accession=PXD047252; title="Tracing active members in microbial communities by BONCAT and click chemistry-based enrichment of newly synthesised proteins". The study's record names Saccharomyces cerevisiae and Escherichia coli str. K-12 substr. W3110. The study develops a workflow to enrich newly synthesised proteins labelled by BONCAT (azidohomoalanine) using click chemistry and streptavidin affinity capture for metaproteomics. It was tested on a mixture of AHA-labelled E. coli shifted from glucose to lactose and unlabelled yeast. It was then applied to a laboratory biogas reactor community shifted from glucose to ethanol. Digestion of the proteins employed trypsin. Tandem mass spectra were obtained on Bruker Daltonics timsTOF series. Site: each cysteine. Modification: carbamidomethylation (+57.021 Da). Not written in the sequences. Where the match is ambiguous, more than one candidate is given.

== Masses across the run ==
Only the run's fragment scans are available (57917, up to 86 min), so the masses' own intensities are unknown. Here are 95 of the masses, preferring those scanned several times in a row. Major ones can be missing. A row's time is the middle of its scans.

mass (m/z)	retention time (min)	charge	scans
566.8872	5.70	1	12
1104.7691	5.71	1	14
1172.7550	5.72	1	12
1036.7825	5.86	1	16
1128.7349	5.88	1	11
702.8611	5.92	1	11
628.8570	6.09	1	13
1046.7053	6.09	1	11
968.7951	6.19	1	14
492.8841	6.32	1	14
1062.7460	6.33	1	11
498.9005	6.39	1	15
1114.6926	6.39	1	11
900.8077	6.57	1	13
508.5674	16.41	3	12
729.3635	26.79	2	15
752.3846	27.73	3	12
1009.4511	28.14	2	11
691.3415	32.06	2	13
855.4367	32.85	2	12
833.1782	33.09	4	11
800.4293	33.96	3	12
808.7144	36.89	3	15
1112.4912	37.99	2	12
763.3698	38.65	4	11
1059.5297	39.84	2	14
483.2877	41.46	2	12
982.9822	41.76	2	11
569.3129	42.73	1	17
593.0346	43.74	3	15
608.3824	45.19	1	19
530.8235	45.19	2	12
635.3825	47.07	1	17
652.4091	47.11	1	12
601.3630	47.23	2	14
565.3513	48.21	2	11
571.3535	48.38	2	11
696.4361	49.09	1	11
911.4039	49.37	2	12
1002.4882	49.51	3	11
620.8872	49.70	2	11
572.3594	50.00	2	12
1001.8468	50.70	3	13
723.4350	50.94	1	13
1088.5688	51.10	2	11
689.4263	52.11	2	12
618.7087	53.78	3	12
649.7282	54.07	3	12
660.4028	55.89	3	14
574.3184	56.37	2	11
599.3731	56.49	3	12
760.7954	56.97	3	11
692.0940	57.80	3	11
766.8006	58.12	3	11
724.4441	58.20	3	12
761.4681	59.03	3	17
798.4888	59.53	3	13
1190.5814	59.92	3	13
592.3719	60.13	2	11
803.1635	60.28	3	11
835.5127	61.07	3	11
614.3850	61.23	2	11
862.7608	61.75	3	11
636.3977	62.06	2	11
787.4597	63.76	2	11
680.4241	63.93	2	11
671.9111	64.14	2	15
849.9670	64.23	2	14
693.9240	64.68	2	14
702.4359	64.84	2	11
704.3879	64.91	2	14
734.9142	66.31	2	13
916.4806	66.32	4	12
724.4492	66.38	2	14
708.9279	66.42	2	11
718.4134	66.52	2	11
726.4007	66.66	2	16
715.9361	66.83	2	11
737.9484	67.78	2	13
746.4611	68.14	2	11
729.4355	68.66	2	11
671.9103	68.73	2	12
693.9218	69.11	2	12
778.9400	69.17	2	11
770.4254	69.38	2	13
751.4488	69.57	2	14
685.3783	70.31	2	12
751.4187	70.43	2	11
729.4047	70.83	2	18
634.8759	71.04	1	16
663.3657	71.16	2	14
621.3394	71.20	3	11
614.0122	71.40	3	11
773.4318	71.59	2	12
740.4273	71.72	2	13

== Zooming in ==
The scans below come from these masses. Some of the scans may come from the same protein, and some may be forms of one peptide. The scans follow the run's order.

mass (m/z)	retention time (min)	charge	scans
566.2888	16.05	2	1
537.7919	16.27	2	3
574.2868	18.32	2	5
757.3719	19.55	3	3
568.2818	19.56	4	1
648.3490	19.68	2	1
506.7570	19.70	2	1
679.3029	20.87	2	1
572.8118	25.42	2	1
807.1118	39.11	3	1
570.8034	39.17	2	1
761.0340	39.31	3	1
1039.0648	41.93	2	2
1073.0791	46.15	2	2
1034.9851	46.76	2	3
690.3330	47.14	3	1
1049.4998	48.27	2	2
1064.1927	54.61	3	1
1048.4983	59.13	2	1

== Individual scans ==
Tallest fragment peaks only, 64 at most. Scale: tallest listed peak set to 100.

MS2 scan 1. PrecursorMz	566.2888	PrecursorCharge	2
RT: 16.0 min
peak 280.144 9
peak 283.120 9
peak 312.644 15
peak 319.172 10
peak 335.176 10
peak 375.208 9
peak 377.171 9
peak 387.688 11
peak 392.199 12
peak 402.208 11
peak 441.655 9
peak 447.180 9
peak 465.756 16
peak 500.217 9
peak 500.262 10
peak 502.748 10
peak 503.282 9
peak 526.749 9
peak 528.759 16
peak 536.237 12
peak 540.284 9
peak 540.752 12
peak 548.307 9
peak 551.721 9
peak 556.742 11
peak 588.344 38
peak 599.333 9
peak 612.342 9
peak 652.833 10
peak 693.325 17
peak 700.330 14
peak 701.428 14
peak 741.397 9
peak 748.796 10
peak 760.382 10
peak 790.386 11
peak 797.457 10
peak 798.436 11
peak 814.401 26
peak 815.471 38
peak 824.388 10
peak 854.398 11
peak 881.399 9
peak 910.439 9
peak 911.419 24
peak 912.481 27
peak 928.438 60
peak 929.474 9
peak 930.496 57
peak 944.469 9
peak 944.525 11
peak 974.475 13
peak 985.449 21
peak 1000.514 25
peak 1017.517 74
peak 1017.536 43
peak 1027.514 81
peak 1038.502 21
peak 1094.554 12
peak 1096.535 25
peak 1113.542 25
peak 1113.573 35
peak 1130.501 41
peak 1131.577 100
Interpretation: NSDNLRLDGK (very high, 99%)
From: 7alpha-hydroxysteroid dehydrogenase (hdhA, P0AET9)
Fragment assignments:
y5: 588.344
y6: 701.428
y7: 815.471
y8: 930.496
y8 2+: 465.756
y9: 1017.536
b6: 700.330
b8: 928.438
y7-H2O: 797.457
y7-NH3: 798.436
y8-H2O: 912.481
y9-NH3: 1000.514
y9-H2O 2+: 500.262
b8-H2O: 910.439
b8-NH3: 911.419
parent: 1131.577

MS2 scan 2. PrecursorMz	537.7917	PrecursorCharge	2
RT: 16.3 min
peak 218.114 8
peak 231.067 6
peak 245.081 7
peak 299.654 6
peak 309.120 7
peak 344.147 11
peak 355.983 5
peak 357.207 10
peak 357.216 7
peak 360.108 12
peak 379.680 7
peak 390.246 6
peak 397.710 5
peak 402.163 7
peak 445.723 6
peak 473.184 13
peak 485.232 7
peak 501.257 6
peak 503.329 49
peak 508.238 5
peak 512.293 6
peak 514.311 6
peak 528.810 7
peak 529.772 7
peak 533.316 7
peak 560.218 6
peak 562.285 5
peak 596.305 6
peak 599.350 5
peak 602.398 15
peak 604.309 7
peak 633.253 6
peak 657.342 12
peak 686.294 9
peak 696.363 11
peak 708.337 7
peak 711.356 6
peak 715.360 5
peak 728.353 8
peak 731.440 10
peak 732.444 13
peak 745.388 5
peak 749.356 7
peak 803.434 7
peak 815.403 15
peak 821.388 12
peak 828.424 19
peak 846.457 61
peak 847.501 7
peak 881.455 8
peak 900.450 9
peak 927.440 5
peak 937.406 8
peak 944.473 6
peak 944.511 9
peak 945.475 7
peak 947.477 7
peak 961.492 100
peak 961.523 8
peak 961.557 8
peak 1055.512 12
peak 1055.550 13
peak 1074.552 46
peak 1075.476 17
Interpretation: IDDEVTVKR (very high, 99%)
From: LexA repressor (lexA, P0A7C4)
Fragment assignments:
y4: 503.329
y5: 602.398
y6: 731.440
y7: 846.457
y8: 961.492
b3: 344.147
b4: 473.184
b8: 900.450
y6-H2O 2+: 357.216
y8-NH3: 944.473
y8-NH3 iso1: 945.475

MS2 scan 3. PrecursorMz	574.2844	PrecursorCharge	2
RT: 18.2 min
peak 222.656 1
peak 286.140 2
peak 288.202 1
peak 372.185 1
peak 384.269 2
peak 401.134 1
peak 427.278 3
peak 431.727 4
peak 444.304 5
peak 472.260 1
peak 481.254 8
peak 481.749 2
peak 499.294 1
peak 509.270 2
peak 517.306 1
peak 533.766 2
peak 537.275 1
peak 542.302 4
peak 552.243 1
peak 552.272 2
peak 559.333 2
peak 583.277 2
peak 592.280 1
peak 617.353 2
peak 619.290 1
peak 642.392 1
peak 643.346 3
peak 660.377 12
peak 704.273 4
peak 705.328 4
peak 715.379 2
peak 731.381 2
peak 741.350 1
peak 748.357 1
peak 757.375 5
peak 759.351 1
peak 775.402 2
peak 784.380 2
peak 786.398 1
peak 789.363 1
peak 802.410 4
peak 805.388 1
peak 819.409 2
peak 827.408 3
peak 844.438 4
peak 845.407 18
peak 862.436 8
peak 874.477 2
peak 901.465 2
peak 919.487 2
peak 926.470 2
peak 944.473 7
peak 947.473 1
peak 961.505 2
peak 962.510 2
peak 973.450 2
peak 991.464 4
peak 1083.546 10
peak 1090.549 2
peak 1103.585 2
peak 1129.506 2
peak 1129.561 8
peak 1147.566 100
Interpretation: unidentified

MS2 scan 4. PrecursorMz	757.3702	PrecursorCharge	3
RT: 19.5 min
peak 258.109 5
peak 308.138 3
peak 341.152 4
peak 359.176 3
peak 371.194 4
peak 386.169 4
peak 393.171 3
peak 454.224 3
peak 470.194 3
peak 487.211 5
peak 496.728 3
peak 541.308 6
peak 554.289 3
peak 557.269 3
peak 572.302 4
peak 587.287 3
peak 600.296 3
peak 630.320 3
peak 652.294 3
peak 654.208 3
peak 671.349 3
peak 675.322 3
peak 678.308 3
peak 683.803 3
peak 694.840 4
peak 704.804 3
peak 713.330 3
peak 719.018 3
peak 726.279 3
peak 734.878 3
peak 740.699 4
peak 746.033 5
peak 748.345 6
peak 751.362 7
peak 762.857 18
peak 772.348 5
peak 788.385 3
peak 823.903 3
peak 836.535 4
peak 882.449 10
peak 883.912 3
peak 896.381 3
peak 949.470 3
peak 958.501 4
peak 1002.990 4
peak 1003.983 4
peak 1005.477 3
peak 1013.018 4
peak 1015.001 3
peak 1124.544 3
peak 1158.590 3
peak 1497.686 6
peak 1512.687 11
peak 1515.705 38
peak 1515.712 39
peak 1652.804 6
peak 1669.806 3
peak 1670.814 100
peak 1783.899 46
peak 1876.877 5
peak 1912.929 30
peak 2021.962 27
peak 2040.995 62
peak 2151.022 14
Interpretation: TQQEIPNAETMKQTESHAVK (high, 90%)
From: Uridine phosphorylase (udp, P12758)
Fragment assignments:
y5: 541.308
y10: 1158.590
y11 2+: 630.320
y12 2+: 694.840
y15: 1670.814
y16: 1783.899
y17: 1912.929
y18: 2040.995
b4: 487.211
b5: 600.296
y15-H2O: 1652.804
y19-H2O: 2151.022
b4-NH3: 470.194
a5: 572.302
parent-H2O 3+: 751.362
int. QE: 258.109
int. QEI: 371.194
int. QQE: 386.169

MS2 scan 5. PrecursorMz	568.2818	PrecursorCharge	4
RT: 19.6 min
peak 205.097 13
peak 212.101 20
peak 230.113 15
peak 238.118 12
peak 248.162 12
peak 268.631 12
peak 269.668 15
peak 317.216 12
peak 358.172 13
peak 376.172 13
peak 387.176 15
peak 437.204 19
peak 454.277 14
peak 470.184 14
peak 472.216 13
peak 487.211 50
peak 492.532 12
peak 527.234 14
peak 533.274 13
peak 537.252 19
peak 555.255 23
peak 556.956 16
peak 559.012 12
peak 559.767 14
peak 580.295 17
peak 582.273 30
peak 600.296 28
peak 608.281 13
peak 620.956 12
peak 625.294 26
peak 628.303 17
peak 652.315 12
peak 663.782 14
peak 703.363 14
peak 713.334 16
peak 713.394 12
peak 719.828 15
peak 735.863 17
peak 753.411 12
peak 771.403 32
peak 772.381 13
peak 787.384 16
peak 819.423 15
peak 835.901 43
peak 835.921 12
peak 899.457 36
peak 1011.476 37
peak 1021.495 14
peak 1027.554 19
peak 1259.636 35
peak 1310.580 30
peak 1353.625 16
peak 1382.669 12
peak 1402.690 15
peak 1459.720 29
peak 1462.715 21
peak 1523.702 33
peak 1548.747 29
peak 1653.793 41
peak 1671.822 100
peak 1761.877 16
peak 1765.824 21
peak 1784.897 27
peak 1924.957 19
Interpretation: TQQEIPNAETMKQTESHAVK (very high, 99%)
From: Uridine phosphorylase (udp, P12758)
Fragment assignments:
y3: 317.216
y4: 454.277
y7: 771.403
y8: 899.457
y9: 1027.554
y11: 1259.636
y13: 1459.720
y14 2+: 787.384
y15 2+: 835.921
b2: 230.113
b3: 358.172
b4: 487.211
b5: 600.296
b9: 1011.476
y15-NH3: 1653.793
b2-H2O: 212.101
b4-NH3: 470.184
b12-H2O: 1353.625

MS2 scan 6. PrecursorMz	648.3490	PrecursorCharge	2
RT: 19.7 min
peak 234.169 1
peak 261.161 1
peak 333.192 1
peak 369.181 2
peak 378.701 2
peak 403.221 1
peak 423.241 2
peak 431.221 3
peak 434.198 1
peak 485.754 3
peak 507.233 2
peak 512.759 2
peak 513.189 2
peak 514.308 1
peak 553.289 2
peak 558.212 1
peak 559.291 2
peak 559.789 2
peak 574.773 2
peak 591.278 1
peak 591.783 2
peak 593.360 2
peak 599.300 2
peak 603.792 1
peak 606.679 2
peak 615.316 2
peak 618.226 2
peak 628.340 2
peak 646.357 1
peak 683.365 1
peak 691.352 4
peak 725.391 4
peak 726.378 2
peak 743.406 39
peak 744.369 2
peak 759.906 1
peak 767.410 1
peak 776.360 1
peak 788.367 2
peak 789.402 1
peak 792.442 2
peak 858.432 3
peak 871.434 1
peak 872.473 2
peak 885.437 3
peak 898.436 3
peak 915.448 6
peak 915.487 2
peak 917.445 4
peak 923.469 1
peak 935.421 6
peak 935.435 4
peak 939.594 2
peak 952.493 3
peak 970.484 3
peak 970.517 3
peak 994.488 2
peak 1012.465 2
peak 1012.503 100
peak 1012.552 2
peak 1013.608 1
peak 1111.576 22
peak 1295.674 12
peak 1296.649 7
Interpretation: AIVPGDPDRVEK (very high, 99%)
From: Uridine phosphorylase (udp, P12758)
Fragment assignments:
y5: 646.357
y6: 743.406
y7: 858.432
y8: 915.448
y9: 1012.503
y10: 1111.576
b6: 553.289
y4-NH3: 514.308
y5-H2O: 628.340
y6-H2O: 725.391
y6-NH3: 726.378
y8-NH3: 898.436
y9-H2O: 994.488

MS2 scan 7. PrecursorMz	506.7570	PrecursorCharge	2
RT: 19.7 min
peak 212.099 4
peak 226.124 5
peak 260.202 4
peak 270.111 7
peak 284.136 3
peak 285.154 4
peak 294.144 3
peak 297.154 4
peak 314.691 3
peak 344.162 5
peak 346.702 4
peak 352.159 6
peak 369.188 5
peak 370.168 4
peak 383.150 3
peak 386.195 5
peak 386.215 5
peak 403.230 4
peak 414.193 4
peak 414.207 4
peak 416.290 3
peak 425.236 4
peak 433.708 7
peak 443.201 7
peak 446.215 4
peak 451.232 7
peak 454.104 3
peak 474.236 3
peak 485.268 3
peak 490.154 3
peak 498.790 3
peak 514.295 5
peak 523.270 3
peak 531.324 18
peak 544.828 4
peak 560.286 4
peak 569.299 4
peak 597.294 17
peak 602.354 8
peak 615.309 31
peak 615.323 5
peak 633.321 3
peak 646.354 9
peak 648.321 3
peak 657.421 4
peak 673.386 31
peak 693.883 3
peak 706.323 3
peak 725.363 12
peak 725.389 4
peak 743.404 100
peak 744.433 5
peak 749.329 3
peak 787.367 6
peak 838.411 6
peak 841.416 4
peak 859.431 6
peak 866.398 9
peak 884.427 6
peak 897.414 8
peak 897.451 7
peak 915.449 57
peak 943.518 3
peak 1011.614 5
Relative to scan 6, the neutral mass is about 283.18 Da lighter. Shared peaks include that scan's y5, y6 and y8. Shifted by that mass: scan 6's b6 to 270.111 (b3 here).
Interpretation: PGDPDRVEK (very high, 99%)
From: Uridine phosphorylase (udp, P12758)
Fragment assignments:
y4: 531.324
y5: 646.354
y6: 743.404
y8: 915.449
b3: 270.111
b7 2+: 369.188
b8: 866.398
b8 2+: 433.708
y4-NH3: 514.295
y6-H2O: 725.389
y7-NH3: 841.416
y8-H2O: 897.451
a8: 838.411

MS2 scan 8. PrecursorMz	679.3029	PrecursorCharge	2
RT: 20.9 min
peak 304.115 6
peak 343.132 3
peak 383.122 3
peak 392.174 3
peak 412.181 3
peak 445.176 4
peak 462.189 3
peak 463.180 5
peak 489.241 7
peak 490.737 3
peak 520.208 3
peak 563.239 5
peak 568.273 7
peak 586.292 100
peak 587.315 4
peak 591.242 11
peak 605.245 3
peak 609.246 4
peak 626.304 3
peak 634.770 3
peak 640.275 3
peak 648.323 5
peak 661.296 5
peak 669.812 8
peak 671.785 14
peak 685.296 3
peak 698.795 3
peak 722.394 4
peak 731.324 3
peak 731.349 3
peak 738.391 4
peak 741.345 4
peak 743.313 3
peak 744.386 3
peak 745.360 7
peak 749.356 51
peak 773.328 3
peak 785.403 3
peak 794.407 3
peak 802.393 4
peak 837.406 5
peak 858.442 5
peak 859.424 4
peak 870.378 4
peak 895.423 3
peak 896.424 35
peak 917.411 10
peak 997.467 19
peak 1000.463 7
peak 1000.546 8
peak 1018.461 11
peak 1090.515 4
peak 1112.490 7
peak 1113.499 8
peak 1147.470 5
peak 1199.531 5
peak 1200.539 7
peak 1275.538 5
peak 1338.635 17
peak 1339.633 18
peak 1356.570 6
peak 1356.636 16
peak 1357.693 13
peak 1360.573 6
Interpretation: ASSDTFYPGQER (very high, 99%)
From: Uridine phosphorylase (udp, P12758)
Fragment assignments:
y4: 489.241
y5: 586.292
y6: 749.356
y7: 896.424
y8: 997.467
y9: 1112.490
y10: 1199.531
b6: 609.246
y6-H2O: 731.349
b6-H2O: 591.242
int. SDT: 304.115
int. PGQE: 412.181
y9 iso1: 1113.499
y10 iso1: 1200.539

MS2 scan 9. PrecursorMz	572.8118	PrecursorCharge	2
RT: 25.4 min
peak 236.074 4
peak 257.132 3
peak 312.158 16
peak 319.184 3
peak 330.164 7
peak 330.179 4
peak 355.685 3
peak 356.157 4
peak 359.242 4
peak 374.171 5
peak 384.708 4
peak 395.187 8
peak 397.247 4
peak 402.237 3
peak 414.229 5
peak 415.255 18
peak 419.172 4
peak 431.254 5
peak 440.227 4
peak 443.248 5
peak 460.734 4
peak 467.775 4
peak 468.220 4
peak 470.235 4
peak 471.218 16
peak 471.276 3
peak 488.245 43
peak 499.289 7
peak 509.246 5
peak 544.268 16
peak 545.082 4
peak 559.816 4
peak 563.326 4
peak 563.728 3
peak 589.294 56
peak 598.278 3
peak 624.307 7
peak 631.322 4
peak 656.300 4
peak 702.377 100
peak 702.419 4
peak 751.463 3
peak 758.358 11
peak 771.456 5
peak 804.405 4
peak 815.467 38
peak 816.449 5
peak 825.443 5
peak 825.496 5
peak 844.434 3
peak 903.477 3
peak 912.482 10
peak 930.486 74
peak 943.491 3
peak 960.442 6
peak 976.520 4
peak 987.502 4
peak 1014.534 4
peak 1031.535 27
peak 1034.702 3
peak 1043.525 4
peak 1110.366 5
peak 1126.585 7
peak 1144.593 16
Interpretation: ITDIITPSER (very high, 99%)
From: Flagellar motor switch protein FliN (fliN, P15070)
Fragment assignments:
y4: 488.245
y5: 589.294
y6: 702.377
y7: 815.467
y8: 930.486
y9: 1031.535
b3: 330.164
b4: 443.248
y4-H2O: 470.235
y4-NH3: 471.218
y8-H2O: 912.482
b3-H2O: 312.158
a4: 415.255

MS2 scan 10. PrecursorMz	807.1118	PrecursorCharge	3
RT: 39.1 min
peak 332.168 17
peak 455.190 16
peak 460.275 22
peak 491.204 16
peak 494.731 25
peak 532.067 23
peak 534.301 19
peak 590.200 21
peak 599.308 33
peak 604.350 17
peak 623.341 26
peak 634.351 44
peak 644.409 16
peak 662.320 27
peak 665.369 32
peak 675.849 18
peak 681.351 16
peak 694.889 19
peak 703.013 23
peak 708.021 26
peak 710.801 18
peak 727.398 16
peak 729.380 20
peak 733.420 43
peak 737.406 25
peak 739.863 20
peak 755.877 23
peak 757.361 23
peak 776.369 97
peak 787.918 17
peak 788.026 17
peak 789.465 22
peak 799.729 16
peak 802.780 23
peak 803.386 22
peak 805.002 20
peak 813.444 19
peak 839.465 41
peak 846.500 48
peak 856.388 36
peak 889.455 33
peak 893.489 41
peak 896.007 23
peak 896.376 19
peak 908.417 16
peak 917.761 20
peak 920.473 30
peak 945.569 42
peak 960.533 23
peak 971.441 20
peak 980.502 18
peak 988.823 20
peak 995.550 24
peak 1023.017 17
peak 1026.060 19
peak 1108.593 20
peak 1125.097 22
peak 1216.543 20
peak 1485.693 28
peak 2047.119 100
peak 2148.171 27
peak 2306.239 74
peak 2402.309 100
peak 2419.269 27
Interpretation: IGTTGAIQPHINVGDVLVTTASVR (high, 90%)
From: Uridine phosphorylase (udp, P12758)
Fragment assignments:
y6: 634.351
y7: 733.420
y8: 846.500
y9: 945.569
y19 2+: 995.550
y20: 2047.119
y21: 2148.171
y22 2+: 1125.097
y23: 2306.239
b9: 839.465
b18 2+: 893.489
b15-NH3 2+: 729.380

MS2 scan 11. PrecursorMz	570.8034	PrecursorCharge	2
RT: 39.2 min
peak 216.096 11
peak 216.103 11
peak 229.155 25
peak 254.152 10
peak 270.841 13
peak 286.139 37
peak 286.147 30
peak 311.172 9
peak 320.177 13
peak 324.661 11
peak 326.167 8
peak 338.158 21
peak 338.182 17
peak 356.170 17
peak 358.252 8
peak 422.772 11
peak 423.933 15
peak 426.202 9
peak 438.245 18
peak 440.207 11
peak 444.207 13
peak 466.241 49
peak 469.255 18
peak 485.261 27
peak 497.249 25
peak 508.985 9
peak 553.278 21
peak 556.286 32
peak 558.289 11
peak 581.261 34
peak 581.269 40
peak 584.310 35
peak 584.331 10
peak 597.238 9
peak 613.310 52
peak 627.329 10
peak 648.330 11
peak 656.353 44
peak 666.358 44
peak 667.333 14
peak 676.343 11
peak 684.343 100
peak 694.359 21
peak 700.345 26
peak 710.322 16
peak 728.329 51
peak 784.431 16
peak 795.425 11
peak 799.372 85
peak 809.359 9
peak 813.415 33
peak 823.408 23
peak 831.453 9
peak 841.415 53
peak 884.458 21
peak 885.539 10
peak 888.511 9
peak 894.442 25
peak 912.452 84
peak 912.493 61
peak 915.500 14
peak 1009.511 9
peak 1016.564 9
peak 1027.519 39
Interpretation: LDGASLHFAPL (very high, 99%)
From: Uridine phosphorylase (udp, P12758)
Fragment assignments:
y2: 229.155
y5: 584.310
y7: 784.431
y9: 912.493
y10: 1027.519
b3: 286.139
b5: 444.207
b7: 694.359
b8: 841.415
b9: 912.452
b10: 1009.511
b5-H2O: 426.202
b7-H2O: 676.343
b8-H2O: 823.408
b9-H2O: 894.442
a7: 666.358
a9: 884.458
int. GAS: 216.096
int. SLH: 338.182
int. HFA: 356.170
int. LHFA: 469.255

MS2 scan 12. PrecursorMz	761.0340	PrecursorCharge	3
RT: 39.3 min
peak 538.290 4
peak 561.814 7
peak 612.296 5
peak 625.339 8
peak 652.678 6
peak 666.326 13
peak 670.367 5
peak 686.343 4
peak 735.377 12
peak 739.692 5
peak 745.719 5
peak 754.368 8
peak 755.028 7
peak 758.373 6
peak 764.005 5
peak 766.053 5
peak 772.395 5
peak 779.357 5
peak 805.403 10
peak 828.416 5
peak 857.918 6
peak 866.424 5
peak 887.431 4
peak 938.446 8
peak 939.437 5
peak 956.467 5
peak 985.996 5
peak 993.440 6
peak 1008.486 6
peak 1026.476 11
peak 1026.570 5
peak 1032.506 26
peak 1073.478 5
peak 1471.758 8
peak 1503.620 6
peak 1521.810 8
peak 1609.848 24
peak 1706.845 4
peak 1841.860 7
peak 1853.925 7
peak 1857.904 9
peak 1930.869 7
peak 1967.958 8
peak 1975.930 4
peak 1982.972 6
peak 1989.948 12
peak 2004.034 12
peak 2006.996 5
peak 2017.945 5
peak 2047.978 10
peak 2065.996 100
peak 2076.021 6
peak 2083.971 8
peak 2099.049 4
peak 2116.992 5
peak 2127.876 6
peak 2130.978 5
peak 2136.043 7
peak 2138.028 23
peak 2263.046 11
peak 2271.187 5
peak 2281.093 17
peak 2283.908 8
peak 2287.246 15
Interpretation: SGAPDDESTELGPLSSLAHLER (low, 60%)
From: Gamma-aminobutyraldehyde dehydrogenase (patD, Q8X9W5), if the peptide is right
Fragment assignments:
y5: 625.339
y10 2+: 561.814
y15: 1609.848
y17: 1853.925
y19: 2065.996
y19-H2O: 2047.978
parent-H2O 3+: 755.028
parent: 2281.093

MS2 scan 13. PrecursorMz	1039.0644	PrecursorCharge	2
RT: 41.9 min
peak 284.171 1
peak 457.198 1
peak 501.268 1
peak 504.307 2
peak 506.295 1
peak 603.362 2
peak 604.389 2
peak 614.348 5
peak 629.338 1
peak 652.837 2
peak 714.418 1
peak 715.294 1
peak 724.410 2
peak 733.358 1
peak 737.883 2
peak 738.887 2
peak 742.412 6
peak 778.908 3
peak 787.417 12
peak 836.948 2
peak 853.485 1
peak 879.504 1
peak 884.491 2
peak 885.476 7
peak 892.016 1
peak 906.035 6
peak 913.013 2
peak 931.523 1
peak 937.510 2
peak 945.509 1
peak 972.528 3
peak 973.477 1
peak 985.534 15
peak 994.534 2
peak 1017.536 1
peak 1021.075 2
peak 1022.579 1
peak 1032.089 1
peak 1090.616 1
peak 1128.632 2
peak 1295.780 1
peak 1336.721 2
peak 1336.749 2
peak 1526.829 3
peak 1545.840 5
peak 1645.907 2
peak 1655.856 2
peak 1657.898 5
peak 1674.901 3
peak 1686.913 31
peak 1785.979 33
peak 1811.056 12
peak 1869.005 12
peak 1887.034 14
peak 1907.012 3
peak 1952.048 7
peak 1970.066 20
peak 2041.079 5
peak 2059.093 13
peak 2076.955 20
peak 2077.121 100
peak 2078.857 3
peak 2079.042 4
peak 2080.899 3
Interpretation: IGTTGAIQPHINVGDVLVTTA (very high, 99%)
From: Uridine phosphorylase (udp, P12758)
Fragment assignments:
y5: 504.307
y6: 603.362
y19: 1907.012
b6: 501.268
b7: 614.348
b8: 742.412
b15 2+: 737.883
b16 2+: 787.417
b17: 1686.913
b18: 1785.979
b19: 1887.034
b20 2+: 994.534
y19-NH3 2+: 945.509
b8-H2O: 724.410
b16-NH3 2+: 778.908
b18-H2O 2+: 884.491
b19-H2O: 1869.005
b20-H2O: 1970.066
b20-H2O 2+: 985.534
parent: 2077.121

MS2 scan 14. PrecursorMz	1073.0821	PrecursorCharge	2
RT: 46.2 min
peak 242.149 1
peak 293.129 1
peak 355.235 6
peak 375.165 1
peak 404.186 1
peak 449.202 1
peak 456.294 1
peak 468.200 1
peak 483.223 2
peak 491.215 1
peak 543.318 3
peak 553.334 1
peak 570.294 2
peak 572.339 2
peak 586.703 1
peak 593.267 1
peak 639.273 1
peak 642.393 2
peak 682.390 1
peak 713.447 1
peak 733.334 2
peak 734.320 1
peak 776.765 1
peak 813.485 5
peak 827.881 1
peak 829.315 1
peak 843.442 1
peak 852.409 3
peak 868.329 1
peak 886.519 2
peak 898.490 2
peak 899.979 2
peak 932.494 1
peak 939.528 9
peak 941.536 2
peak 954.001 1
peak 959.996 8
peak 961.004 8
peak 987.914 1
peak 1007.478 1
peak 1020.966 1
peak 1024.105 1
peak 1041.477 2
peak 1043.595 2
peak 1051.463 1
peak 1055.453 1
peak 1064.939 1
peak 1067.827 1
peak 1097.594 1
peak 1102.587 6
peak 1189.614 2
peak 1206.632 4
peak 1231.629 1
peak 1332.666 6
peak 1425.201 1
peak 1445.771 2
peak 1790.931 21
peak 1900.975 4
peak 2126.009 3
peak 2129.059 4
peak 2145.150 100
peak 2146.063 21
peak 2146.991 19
Interpretation: unknown

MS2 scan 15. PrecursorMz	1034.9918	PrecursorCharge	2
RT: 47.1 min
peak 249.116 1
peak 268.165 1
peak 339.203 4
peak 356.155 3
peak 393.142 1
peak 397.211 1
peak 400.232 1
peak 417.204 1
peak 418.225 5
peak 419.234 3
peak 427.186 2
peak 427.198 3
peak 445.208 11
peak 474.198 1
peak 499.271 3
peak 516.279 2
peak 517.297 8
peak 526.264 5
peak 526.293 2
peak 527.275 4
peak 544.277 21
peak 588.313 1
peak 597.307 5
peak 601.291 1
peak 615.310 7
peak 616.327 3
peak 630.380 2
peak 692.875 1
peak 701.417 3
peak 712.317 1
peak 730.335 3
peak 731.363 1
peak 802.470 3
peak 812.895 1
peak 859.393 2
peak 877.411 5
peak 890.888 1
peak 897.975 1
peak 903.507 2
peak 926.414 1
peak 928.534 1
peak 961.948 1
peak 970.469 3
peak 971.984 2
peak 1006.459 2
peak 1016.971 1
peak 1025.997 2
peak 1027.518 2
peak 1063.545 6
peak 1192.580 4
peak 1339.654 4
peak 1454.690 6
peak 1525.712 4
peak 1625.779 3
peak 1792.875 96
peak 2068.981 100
Interpretation: EFPAVADFECTTALVEAAK (very high, 99%)
From: Uridine phosphorylase (udp, P12758)
Fragment assignments:
y4: 418.225
y5: 517.297
y6: 630.380
y7: 701.417
y8: 802.470
y9: 903.507
y10: 1063.545
y11: 1192.580
y12: 1339.654
y13: 1454.690
y14: 1525.712
y15 2+: 812.895
y17: 1792.875
y18 2+: 970.469
b4: 445.208
b5: 544.277
b6: 615.310
b7: 730.335
b8: 877.411
b9: 1006.459
y18-NH3 2+: 961.948
b3-H2O: 356.155
b4-H2O: 427.198
b5-H2O: 526.264
b6-H2O: 597.307
b7-H2O: 712.317
b8-H2O: 859.393
a5: 516.279
parent-H2O 2+: 1025.997
parent: 2068.981
int. PAV: 268.165
int. PAVA: 339.203

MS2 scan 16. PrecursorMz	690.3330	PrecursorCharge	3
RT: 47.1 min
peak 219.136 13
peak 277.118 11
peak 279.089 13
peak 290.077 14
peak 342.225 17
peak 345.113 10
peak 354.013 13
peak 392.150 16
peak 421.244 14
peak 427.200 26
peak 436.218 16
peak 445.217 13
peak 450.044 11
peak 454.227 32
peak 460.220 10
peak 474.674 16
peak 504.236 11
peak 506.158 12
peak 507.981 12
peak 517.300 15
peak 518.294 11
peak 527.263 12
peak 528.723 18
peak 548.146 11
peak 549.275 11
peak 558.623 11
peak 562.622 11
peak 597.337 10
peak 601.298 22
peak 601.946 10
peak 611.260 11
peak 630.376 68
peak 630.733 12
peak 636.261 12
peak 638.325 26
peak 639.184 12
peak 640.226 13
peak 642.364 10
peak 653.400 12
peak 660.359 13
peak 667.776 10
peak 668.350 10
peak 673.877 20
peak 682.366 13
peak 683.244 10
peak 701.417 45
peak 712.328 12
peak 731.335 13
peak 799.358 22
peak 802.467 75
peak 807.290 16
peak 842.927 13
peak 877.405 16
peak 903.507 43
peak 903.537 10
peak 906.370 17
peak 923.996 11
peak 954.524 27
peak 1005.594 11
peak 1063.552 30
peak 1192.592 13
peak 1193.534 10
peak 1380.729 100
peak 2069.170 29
Same neutral mass as scan 15, at another charge and at about the same time. The peaks in common include that scan's b8, y5, y6, y7, y8, y9, y10 and y11.
Interpretation: EFPAVADFECTTALVEAAK (very high, 99%)
From: Uridine phosphorylase (udp, P12758)
Fragment assignments:
y5: 517.300
y6: 630.376
y7: 701.417
y8: 802.467
y9: 903.507
y10: 1063.552
y11: 1192.592
b2: 277.118
b4: 445.217
b8: 877.405
b4-H2O: 427.200
b7-H2O: 712.328
int. PAVAD: 454.227
int. PAVADF: 601.298

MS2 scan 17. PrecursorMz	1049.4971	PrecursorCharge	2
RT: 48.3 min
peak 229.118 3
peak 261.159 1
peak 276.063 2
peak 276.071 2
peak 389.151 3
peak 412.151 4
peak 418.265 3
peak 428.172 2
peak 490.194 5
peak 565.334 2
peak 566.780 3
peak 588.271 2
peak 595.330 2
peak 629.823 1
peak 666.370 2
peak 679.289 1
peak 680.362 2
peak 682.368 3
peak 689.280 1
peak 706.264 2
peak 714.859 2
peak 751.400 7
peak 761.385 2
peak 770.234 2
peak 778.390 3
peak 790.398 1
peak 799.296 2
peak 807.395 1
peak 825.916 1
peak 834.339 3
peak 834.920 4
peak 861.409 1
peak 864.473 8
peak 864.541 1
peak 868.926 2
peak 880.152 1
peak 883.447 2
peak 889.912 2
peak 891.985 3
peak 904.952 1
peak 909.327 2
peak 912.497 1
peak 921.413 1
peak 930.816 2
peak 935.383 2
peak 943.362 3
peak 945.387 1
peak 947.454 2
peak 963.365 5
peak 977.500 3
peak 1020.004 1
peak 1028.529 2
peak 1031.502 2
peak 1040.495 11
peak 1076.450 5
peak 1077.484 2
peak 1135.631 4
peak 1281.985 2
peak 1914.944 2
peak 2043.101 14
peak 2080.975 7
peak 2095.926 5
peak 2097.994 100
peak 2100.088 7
Interpretation: CDITSEQELSALADFAISK (very high, 99%)
From: 7alpha-hydroxysteroid dehydrogenase (hdhA, P0AET9)
Fragment assignments:
y4: 418.265
y5: 565.334
y6: 680.362
y7: 751.400
y8: 864.473
y11: 1135.631
y14 2+: 761.385
b2: 276.063
b3: 389.151
b4: 490.194
b6: 706.264
b7: 834.339
b8: 963.365
b9: 1076.450
parent-H2O 2+: 1040.495
parent: 2097.994

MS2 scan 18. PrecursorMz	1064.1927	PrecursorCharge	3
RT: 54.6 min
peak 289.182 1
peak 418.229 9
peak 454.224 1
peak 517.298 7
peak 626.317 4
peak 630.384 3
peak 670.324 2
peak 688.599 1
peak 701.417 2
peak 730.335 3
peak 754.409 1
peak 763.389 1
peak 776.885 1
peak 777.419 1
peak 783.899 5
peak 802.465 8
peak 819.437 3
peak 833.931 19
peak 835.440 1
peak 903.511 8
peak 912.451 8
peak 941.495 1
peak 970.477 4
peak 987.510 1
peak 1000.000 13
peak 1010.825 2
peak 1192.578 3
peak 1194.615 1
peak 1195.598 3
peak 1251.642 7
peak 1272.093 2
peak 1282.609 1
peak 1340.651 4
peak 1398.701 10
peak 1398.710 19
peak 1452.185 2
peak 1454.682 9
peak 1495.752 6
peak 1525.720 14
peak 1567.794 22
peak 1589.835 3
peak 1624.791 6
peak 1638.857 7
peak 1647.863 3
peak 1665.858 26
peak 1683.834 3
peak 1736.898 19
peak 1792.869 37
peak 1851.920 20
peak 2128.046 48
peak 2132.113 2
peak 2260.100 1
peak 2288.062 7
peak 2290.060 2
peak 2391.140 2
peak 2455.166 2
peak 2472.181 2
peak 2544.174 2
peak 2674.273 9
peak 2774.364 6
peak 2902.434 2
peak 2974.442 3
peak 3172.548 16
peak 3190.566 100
Relative to scan 16, this peptide measures about 1121.58 Da heavier. Recurring here: scan 16's y5, y6, y7, y8, y9 and y11. Shifted by that mass: that scan's b2 to 1398.701 (b13 here).
Interpretation: LDGASLHFAPLEFPAVADFECTTALVEAAK (very high, 99%)
From: Uridine phosphorylase (udp, P12758)
Fragment assignments:
y3: 289.182
y4: 418.229
y5: 517.298
y6: 630.384
y7: 701.417
y8: 802.465
y9: 903.511
y11: 1192.578
y12 2+: 670.324
y13: 1454.682
y14: 1525.720
y15: 1624.791
y17: 1792.869
y18 2+: 970.477
b9: 912.451
b12: 1251.642
b12 2+: 626.317
b13: 1398.701
b14: 1495.752
b15 2+: 783.899
b16: 1665.858
b17: 1736.898
b18: 1851.920
b19 2+: 1000.000
b20: 2128.046
b21: 2288.062
b25: 2674.273
b16-H2O: 1647.863
b23-H2O: 2472.181
b24-H2O 2+: 1272.093
parent: 3190.566

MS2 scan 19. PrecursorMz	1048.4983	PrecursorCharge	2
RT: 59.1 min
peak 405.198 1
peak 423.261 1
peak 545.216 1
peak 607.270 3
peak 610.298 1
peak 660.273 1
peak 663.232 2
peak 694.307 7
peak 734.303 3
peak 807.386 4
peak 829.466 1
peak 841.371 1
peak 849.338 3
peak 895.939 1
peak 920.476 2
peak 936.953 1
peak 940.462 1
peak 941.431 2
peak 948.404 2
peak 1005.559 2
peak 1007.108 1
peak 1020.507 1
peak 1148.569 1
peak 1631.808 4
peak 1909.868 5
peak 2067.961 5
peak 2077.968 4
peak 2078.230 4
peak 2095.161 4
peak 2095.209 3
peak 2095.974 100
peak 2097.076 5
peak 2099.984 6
Interpretation: unidentified

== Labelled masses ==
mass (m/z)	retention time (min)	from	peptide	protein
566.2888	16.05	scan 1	NSDNLRLDGK	hdhA
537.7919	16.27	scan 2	IDDEVTVKR	lexA
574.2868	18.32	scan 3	unknown	-
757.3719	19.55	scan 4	TQQEIPNAETMKQTESHAVK	udp
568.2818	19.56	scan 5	TQQEIPNAETMKQTESHAVK	udp
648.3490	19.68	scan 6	AIVPGDPDRVEK	udp
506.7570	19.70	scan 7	PGDPDRVEK	udp
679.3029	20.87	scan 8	ASSDTFYPGQER	udp
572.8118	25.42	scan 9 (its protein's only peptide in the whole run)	ITDIITPSER	fliN (rests on one peptide)
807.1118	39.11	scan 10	IGTTGAIQPHINVGDVLVTTASVR	udp
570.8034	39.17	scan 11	LDGASLHFAPL	udp
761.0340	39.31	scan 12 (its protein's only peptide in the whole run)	SGAPDDESTELGPLSSLAHLER (uncertain)	patD, if the peptide is right (rests on one peptide)
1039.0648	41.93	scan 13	IGTTGAIQPHINVGDVLVTTA	udp
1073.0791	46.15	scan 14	unknown	-
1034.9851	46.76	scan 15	EFPAVADFECTTALVEAAK	udp
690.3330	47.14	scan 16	EFPAVADFECTTALVEAAK	udp
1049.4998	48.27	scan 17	CDITSEQELSALADFAISK	hdhA
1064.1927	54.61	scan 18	LDGASLHFAPLEFPAVADFECTTALVEAAK	udp
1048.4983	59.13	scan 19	unknown	-

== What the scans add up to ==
- Scans 1 and 17: 2 peptides of 7alpha-hydroxysteroid dehydrogenase (hdhA, P0AET9). These scans cover residues 3-12 and 67-85 of its 255 residues.
- Scans 4, 5, 6, 7, 8, 10, 11, 13, 15, 16 and 18: 9 peptides of Uridine phosphorylase (udp, P12758). These scans cover residues 22-33, 92-145, 157-168 and 224-243 of its 253 residues.